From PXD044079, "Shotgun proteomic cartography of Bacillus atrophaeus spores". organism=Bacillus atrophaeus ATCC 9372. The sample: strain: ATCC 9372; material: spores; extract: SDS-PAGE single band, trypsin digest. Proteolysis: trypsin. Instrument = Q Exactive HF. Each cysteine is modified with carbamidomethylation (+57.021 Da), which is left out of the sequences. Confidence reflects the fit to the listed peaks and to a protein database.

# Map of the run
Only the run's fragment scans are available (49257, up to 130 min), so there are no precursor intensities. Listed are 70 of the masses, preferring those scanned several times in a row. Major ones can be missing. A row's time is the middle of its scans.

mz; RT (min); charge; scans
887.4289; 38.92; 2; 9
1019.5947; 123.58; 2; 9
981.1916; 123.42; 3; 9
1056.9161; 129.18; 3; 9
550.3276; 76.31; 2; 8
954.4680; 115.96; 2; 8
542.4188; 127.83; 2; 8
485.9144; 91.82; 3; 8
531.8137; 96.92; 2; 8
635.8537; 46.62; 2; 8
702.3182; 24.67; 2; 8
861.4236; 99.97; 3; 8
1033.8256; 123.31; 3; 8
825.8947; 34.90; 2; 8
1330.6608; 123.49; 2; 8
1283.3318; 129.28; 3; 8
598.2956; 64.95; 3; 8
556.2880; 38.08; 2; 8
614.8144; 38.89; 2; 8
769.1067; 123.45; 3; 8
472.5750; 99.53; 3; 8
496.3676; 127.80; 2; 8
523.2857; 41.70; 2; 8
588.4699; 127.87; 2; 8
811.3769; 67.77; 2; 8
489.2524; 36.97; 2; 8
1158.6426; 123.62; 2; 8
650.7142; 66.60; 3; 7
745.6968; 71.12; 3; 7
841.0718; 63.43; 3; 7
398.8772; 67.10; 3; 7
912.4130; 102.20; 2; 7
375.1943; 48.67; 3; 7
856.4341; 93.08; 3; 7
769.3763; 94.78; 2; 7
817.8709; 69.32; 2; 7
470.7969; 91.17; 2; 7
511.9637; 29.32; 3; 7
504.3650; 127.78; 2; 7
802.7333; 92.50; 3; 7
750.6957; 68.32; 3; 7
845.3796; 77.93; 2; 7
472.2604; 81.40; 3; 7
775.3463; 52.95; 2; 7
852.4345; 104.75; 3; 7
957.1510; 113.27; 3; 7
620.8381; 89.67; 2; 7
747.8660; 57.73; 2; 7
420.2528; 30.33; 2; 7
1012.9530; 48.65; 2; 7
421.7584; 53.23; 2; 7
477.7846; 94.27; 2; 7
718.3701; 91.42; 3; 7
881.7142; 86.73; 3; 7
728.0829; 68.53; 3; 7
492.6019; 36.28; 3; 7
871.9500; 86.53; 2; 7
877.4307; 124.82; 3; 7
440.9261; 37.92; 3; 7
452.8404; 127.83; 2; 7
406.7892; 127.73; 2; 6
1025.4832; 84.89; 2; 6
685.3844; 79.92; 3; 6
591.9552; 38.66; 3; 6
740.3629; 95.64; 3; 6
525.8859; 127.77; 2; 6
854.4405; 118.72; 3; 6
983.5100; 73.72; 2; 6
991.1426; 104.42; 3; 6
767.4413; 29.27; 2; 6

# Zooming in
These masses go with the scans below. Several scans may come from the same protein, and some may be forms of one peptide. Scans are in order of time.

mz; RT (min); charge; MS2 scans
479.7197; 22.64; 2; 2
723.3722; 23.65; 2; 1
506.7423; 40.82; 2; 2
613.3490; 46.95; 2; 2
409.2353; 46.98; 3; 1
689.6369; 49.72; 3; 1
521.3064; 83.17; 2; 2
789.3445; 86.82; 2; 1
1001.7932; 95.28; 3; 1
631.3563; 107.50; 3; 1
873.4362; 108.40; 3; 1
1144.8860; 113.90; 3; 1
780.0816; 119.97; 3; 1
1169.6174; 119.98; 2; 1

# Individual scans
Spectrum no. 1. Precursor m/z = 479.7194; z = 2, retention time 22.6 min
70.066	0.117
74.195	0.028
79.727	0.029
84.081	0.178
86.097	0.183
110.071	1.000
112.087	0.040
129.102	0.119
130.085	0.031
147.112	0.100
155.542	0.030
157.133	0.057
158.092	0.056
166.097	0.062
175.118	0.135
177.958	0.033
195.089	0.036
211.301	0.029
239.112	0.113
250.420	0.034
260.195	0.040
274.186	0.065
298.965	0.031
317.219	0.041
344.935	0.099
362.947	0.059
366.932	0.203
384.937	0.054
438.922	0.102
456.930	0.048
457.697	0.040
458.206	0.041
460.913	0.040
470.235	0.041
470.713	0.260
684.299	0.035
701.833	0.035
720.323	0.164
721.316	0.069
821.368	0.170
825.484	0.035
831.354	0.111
Explained peaks: 110.071 [immonium H], 112.087 [immonium R-NH3], 158.092 [y1-NH3], 175.118 [y1], 239.112 [b2], 458.206 [y3-NH3], 470.713 [p-H2O++], 720.323 [y5], 821.368 [y6]
Call: HTNMNWR
Probability correct: 95%
Protein: Efflux transporter (BATR1942_10820, A0ABN3ZBB0)

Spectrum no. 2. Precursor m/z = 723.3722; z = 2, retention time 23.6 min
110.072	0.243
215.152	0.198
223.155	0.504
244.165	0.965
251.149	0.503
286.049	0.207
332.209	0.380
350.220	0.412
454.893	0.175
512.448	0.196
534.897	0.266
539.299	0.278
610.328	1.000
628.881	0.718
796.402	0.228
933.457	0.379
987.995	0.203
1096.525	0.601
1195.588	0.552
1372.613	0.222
Explained peaks: 110.072 [immonium H], 223.155 [a2], 251.149 [b2], 332.209 [b3-H2O], 350.220 [b3], 539.299 [y4], 796.402 [y7], 933.457 [y8], 1096.525 [y9], 1195.588 [y10]
Call: HLVYHAADLHNR
Probability correct: 90%
Protein: Short chain acyl-CoA dehydrogenase (BATR1942_10380, A0ABN3ZBW4)

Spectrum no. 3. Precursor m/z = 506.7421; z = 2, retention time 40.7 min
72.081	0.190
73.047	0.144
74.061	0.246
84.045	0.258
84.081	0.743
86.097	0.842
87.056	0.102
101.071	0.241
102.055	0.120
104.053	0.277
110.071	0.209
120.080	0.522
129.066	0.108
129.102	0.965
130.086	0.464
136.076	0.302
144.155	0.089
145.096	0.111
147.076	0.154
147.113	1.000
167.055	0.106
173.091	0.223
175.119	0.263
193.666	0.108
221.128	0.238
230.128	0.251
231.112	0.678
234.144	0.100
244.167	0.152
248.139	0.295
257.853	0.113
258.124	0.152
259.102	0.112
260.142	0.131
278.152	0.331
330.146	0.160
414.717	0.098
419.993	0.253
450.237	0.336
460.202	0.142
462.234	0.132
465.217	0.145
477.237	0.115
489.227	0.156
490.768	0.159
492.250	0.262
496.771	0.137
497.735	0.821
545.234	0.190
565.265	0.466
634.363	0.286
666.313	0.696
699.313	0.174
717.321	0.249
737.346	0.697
Explained peaks: 74.061 [immonium T], 84.045 [immonium Q-NH3], 84.081 [immonium K-NH3], 101.071 [a1], 104.053 [immonium M], 120.080 [immonium F], 129.102 [y1-H2O], 130.086 [y1-NH3], 145.096 [AT-CO internal], 147.113 [y1], 173.091 [AT internal], 248.139 [a2], 258.124 [b2-H2O], 260.142 [y2-H2O], 278.152 [y2], 330.146 [b3-NH3], 450.237 [y4], 497.735 [p-H2O++], 545.234 [b5-H2O], 565.265 [y5], 666.313 [y6], 717.321 [b7-H2O], 737.346 [y7]
Call: QFATDTAMK
Probability correct: 99%
Protein: Short chain acyl-CoA dehydrogenase (BATR1942_10380, A0ABN3ZBW4)

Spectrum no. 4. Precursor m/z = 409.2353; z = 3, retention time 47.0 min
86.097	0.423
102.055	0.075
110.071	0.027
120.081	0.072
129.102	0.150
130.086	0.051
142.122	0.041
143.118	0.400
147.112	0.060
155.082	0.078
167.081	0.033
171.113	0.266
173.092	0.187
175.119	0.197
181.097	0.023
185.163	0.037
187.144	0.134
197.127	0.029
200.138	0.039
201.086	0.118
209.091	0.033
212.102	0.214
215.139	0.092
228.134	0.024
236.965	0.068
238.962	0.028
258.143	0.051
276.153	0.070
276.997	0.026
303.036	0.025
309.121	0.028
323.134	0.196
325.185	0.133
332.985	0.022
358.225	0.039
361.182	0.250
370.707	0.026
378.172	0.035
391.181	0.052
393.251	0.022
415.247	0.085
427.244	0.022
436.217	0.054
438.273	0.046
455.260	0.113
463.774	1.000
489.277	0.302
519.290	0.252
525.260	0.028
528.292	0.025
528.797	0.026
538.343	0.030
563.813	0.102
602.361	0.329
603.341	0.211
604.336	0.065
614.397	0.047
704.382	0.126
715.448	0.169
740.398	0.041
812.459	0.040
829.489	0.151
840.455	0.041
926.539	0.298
Explained peaks: 86.097 [immonium L/I], 102.055 [immonium E], 143.118 [a2], 171.113 [b2], 173.092 [AE-CO internal], 175.119 [y1], 181.097 [y3++], 200.138 [NL-CO internal], 201.086 [AE internal], 212.102 [PN internal], 228.134 [NL internal], 325.185 [PNL internal], 358.225 [y6++], 361.182 [y3], 415.247 [y7++], 438.273 [PNLL internal], 455.260 [y8-NH3++], 463.774 [y8++], 489.277 [y4], 519.290 [y9-H2O++], 528.292 [y9++], 528.797 [y9++ iso1], 563.813 [y10++], 602.361 [y5], 715.448 [y6], 812.459 [y7-NH3], 829.489 [y7], 926.539 [y8]
Call: VAEPNLLKGER
Probability correct: 99%
Protein: Efflux transporter (BATR1942_10820, A0ABN3ZBB0)

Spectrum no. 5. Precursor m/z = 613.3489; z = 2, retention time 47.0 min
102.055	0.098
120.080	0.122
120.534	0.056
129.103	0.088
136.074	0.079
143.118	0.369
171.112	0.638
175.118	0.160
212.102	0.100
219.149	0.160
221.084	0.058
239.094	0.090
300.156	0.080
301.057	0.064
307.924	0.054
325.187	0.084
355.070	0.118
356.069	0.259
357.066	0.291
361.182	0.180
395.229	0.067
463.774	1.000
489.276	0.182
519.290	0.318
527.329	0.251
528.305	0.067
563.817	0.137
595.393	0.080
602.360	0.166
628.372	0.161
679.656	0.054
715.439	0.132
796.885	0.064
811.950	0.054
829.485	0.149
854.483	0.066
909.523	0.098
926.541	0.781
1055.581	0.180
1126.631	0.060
Same neutral mass as scan 4, at another charge and at about the same time. Shared peaks include scan 4's y3, y4, y5, y6, y7, y8, y8++ and y10++.
Explained peaks: 102.055 [immonium E], 143.118 [a2], 171.112 [b2], 175.118 [y1], 212.102 [PN internal], 300.156 [b3], 325.187 [PNL internal], 361.182 [y3], 463.774 [y8++], 489.276 [y4], 519.290 [y9-H2O++], 563.817 [y10++], 602.360 [y5], 715.439 [y6], 829.485 [y7], 909.523 [y8-NH3], 926.541 [y8], 1055.581 [y9], 1126.631 [y10]
Call: VAEPNLLKGER
Probability correct: 99%
Protein: Efflux transporter (BATR1942_10820, A0ABN3ZBB0)

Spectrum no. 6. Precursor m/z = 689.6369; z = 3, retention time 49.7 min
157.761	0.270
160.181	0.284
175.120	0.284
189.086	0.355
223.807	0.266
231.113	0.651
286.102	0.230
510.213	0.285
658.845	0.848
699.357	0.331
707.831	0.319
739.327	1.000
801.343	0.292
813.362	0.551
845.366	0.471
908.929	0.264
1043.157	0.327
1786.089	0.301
Explained peaks: 175.120 [y1], 231.113 [b2-H2O], 739.327 [y13++], 845.366 [y15++]
Call: FTEPDPAEETM[Oxidation]AEDGQKR
Probability correct: 60%
Not ruled out: another sequence or form - 40%
Protein: Efflux transporter (BATR1942_10820, A0ABN3ZBB0), if the peptide is right

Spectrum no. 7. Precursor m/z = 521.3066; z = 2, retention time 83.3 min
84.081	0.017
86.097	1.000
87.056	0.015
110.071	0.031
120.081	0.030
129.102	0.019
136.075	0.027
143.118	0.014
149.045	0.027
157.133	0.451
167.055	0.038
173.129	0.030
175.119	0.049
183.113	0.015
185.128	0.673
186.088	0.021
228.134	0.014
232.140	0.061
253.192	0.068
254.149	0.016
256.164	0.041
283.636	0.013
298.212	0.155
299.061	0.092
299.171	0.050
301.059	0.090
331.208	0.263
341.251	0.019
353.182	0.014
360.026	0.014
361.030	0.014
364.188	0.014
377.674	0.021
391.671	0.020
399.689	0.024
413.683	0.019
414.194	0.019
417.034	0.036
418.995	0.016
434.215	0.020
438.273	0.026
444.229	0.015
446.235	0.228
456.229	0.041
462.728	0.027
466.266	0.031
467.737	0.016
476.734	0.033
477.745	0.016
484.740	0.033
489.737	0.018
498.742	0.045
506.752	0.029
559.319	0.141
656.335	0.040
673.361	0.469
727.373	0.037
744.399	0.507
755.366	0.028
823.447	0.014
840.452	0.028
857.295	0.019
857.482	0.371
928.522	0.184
Explained peaks: 86.097 [immonium L/I], 87.056 [immonium N], 157.133 [a2], 175.119 [y1], 185.128 [b2], 186.088 [AN internal], 228.134 [NL internal], 232.140 [y2], 256.164 [ALA internal], 298.212 [b3], 299.171 [LAN internal], 331.208 [y3], 364.188 [y7-NH3++], 446.235 [y4], 466.266 [b5-NH3], 559.319 [y5], 656.335 [y6-NH3], 673.361 [y6], 727.373 [y7-NH3], 744.399 [y7], 840.452 [y8-NH3], 857.482 [y8], 928.522 [y9]
Call: IALANLDVGR
Probability correct: 99%
Protein: Short chain acyl-CoA dehydrogenase (BATR1942_10380, A0ABN3ZBW4)

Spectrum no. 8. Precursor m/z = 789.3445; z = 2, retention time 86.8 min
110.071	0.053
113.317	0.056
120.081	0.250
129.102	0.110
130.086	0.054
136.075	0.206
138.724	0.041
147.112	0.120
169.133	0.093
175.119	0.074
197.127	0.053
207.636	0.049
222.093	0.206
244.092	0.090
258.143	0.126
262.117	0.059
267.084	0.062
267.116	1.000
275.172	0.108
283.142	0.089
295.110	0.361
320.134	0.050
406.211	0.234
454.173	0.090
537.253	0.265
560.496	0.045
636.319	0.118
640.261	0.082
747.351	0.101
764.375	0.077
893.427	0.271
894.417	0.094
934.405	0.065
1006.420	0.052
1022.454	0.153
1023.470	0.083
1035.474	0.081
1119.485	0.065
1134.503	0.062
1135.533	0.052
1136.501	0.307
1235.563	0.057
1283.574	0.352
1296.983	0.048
Explained peaks: 120.081 [immonium F], 129.102 [y1-H2O], 130.086 [y1-NH3], 136.075 [immonium Y], 147.112 [y1], 244.092 [NE internal], 258.143 [y2-NH3], 262.117 [FN internal], 267.116 [a2], 275.172 [y2], 295.110 [b2], 406.211 [y3], 537.253 [y4], 636.319 [y5], 747.351 [y6-NH3], 764.375 [y6], 893.427 [y7], 1022.454 [y8], 1119.485 [y9-NH3], 1136.501 [y9], 1283.574 [y10]
Call: MYFNEEQVMMQK
Probability correct: 99%
Protein: Short chain acyl-CoA dehydrogenase (BATR1942_10380, A0ABN3ZBW4)

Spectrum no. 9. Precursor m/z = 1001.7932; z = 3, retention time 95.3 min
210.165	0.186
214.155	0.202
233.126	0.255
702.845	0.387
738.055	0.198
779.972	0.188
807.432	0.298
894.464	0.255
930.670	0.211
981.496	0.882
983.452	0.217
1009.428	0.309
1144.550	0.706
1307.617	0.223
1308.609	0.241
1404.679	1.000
Explained peaks: 214.155 [a2], 702.845 [y11++], 807.432 [y6], 894.464 [y7], 981.496 [y8], 1144.550 [y9], 1307.617 [y10], 1308.609 [y10 iso1], 1404.679 [y11]
Call: QIGQFNHNSPMEESPYYSSYQEIVR
Probability correct: 90%
Protein: Glycosyltransferase (BATR1942_08380, A0ABM5LXI7)

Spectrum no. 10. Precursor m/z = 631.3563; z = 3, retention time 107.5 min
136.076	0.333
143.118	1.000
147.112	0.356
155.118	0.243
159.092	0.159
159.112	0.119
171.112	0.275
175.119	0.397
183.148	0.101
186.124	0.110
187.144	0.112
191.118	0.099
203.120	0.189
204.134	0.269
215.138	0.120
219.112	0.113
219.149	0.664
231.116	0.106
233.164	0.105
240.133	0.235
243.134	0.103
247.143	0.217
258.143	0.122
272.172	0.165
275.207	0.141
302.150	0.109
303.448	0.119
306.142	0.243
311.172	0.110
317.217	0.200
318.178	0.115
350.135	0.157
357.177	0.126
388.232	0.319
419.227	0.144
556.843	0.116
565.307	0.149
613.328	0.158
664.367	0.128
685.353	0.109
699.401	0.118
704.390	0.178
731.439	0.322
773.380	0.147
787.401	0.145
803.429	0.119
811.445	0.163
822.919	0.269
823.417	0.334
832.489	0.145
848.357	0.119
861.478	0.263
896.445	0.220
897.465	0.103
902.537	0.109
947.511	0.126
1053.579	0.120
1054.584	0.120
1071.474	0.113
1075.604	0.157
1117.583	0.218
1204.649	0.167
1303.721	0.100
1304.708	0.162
Explained peaks: 143.118 [a2], 147.112 [y1], 159.112 [y3++], 171.112 [b2], 186.124 [y2-H2O], 204.134 [y2], 240.133 [b3-H2O], 258.143 [b3], 302.150 [PGF internal], 306.142 [SAF internal], 311.172 [b4-H2O], 317.217 [y3], 318.178 [GFI internal], 419.227 [ISAF internal], 731.439 [y7], 832.489 [y8], 861.478 [y16++], 947.511 [y9], 1075.604 [y10], 1204.649 [y11], 1303.721 [y12]
Call: GISAFIVEKDTPGFIIGK
Probability correct: 99%
Protein: Short chain acyl-CoA dehydrogenase (BATR1942_10380, A0ABN3ZBW4)

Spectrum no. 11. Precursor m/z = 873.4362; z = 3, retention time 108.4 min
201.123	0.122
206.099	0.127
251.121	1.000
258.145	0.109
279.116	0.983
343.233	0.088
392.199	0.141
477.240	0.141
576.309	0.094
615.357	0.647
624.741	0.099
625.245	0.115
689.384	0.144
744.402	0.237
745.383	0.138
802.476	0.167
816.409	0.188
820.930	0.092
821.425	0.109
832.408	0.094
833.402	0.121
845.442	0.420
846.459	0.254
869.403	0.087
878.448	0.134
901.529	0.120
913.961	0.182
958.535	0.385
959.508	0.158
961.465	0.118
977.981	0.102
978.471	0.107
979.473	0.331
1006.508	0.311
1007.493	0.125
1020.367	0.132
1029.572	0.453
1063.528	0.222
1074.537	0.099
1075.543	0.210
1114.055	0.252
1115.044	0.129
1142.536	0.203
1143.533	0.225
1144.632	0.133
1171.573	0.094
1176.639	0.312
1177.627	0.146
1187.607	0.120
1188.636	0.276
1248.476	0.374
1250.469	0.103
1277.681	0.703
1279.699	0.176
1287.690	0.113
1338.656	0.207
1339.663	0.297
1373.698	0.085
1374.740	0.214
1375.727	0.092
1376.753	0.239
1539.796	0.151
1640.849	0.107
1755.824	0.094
Explained peaks: 201.123 [VT internal], 251.121 [a2], 279.116 [b2], 392.199 [b3], 615.357 [y6], 744.402 [y7], 820.930 [y15++], 821.425 [y15++ iso1], 845.442 [y8], 878.448 [y16++], 913.961 [y17++], 958.535 [y9], 977.981 [y19++], 1006.508 [y20++], 1029.572 [y10], 1063.528 [y21++], 1114.055 [y22++], 1176.639 [y11], 1277.681 [y12], 1376.753 [y13], 1539.796 [y14], 1640.849 [y15], 1755.824 [b17-H2O]
Call: MFITNGGAADTYVTFALTEPGKGTR
Probability correct: 99%
Protein: Short chain acyl-CoA dehydrogenase (BATR1942_10380, A0ABN3ZBW4)

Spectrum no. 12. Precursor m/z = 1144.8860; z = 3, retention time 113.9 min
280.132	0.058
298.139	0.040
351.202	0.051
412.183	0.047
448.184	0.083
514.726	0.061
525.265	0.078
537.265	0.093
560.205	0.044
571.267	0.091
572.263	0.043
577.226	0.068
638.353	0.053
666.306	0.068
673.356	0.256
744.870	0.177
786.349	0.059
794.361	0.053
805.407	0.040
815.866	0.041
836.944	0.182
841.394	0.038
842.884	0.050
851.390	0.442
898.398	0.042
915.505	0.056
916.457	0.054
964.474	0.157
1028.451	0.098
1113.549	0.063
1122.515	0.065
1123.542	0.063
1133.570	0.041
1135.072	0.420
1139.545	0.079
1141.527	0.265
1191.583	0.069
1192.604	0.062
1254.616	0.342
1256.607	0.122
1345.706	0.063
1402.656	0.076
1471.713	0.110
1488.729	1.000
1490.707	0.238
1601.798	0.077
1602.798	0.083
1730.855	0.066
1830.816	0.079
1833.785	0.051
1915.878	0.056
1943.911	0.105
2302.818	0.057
Explained peaks: 298.139 [PAE internal], 351.202 [y3], 412.183 [PAEN internal], 448.184 [FDNA internal], 514.726 [b10++], 525.265 [PAENL internal], 537.265 [y5], 571.267 [b11++], 638.353 [PAENLL internal], 666.306 [y6], 744.870 [y14++], 794.361 [y7], 815.866 [b15++], 842.884 [b16-NH3++], 851.390 [y8], 964.474 [y9], 1028.451 [b10], 1141.527 [b11], 1191.583 [y11], 1254.616 [b12], 1471.713 [y14-NH3], 1488.729 [y14], 1601.798 [y15], 1602.798 [y15 iso1], 1730.855 [y16], 1830.816 [b17], 1943.911 [b18]
Call: MGLHGSNTTELIFDNAEIPAENLLGQEGEGFK picked at isotope +1
Probability correct: 90%
Protein: Short chain acyl-CoA dehydrogenase (BATR1942_10380, A0ABN3ZBW4)

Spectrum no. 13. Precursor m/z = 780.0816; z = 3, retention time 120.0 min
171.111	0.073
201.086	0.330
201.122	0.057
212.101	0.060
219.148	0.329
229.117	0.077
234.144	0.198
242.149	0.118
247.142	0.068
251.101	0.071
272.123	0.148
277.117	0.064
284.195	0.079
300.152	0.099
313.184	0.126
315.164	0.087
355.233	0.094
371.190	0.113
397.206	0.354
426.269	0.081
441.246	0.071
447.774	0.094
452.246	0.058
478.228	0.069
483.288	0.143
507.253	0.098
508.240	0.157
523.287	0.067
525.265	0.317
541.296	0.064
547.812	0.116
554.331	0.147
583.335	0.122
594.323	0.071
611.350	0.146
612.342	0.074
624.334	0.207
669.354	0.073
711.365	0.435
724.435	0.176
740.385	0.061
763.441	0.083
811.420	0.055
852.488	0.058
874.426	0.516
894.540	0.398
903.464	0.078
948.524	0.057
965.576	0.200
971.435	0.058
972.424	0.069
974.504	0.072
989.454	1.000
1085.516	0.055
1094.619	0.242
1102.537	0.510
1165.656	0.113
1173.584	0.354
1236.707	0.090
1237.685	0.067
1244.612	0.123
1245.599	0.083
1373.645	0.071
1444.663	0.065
Explained peaks: 171.111 [b2], 201.086 [AE internal], 201.122 [LD-CO internal], 229.117 [LD internal], 234.144 [y2], 242.149 [GIA internal], 251.101 [YS internal], 272.123 [AEA internal], 284.195 [b3], 300.152 [ALD internal], 313.184 [GIAA internal], 315.164 [SVQ internal], 355.233 [b4], 371.190 [GIAE internal], 397.206 [y3], 426.269 [b5], 478.228 [YSVQ internal], 507.253 [y4-H2O], 508.240 [y4-NH3], 525.265 [y4], 554.331 [b6], 594.323 [b7-NH3], 611.350 [b7], 624.334 [y5], 711.365 [y6], 724.435 [b8], 763.441 [b9-H2O], 874.426 [y7], 894.540 [b10], 965.576 [b11], 971.435 [y8-H2O], 972.424 [y8-NH3], 989.454 [y8], 1085.516 [y9-NH3], 1094.619 [b12], 1102.537 [y9], 1165.656 [b13], 1173.584 [y10], 1244.612 [y11], 1373.645 [y12]
Call: IGIAAQGLGIAEAALDYSVQYSK
Probability correct: 99%
Protein: Short chain acyl-CoA dehydrogenase (BATR1942_10380, A0ABN3ZBW4)

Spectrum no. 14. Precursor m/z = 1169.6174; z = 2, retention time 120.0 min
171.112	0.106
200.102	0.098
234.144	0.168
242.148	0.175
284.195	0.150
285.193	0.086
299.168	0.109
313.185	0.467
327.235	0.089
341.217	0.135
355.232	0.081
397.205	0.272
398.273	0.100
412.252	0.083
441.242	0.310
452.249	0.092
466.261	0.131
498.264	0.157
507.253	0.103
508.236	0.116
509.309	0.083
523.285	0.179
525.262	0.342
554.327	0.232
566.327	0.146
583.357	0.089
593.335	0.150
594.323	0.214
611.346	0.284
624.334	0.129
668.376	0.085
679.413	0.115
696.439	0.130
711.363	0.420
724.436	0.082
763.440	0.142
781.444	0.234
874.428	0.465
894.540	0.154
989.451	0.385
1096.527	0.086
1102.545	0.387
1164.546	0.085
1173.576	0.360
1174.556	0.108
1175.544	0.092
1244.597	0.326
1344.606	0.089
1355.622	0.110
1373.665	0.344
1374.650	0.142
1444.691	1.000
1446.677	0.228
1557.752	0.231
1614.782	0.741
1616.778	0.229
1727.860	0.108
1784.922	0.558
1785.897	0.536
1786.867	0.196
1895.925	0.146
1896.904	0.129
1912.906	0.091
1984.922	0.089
The same neutral mass as scan 13, at another charge and at about the same time. Recurring here: scan 13's y5, y6, y7, y8, y9, y10, y11 and y12.
Explained peaks: 171.112 [b2], 200.102 [AQ internal], 234.144 [y2], 242.148 [GIA internal], 284.195 [b3], 299.168 [QGL internal], 313.185 [GIAA internal], 327.235 [a4], 341.217 [GLGI internal], 355.232 [b4], 397.205 [y3], 507.253 [y4-H2O], 508.236 [y4-NH3], 525.262 [y4], 554.327 [b6], 583.357 [a7], 593.335 [b7-H2O], 594.323 [b7-NH3], 611.346 [b7], 624.334 [y5], 696.439 [a8], 711.363 [y6], 724.436 [b8], 763.440 [b9-H2O], 781.444 [b9], 874.428 [y7], 894.540 [b10], 989.451 [y8], 1102.545 [y9], 1173.576 [y10], 1244.597 [y11], 1355.622 [y12-H2O], 1373.665 [y12], 1444.691 [y13], 1557.752 [y14], 1614.782 [y15], 1727.860 [y16], 1784.922 [y17], 1895.925 [y18-NH3]
Call: IGIAAQGLGIAEAALDYSVQYSK
Probability correct: 99%
Protein: Short chain acyl-CoA dehydrogenase (BATR1942_10380, A0ABN3ZBW4)

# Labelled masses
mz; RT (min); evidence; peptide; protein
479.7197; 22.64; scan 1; HTNMNWR; Efflux transporter (A0ABN3ZBB0)
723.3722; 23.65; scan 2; HLVYHAADLHNR; Short chain acyl-CoA dehydrogenase (A0ABN3ZBW4)
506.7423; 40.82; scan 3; QFATDTAMK; Short chain acyl-CoA dehydrogenase (A0ABN3ZBW4)
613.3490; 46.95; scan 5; VAEPNLLKGER; Efflux transporter (A0ABN3ZBB0)
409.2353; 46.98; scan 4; VAEPNLLKGER; Efflux transporter (A0ABN3ZBB0)
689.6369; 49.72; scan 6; FTEPDPAEETM[Oxidation]AEDGQKR (uncertain); Efflux transporter (A0ABN3ZBB0), if the peptide is right
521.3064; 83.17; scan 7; IALANLDVGR; Short chain acyl-CoA dehydrogenase (A0ABN3ZBW4)
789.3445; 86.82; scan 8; MYFNEEQVMMQK; Short chain acyl-CoA dehydrogenase (A0ABN3ZBW4)
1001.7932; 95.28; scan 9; QIGQFNHNSPMEESPYYSSYQEIVR; Glycosyltransferase (A0ABM5LXI7)
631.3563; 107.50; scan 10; GISAFIVEKDTPGFIIGK; Short chain acyl-CoA dehydrogenase (A0ABN3ZBW4)
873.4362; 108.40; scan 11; MFITNGGAADTYVTFALTEPGKGTR; Short chain acyl-CoA dehydrogenase (A0ABN3ZBW4)
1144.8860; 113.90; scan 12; MGLHGSNTTELIFDNAEIPAENLLGQEGEGFK picked at isotope +1; Short chain acyl-CoA dehydrogenase (A0ABN3ZBW4)
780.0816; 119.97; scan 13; IGIAAQGLGIAEAALDYSVQYSK; Short chain acyl-CoA dehydrogenase (A0ABN3ZBW4)
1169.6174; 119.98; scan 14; IGIAAQGLGIAEAALDYSVQYSK; Short chain acyl-CoA dehydrogenase (A0ABN3ZBW4)

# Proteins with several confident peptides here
- Scans 1, 4 and 5: 2 peptides of Efflux transporter (BATR1942_10820, A0ABN3ZBB0). These scans cover residues 214-220 and 420-430 of its 430 residues. Scan 6 may belong here too.
- Scans 2, 3, 7, 8, 10, 11, 12, 13 and 14: 8 peptides of Short chain acyl-CoA dehydrogenase (BATR1942_10380, A0ABN3ZBW4). These scans cover residues 1-12, 153-195, 200-264, 295-306 and 319-327 of its 377 residues.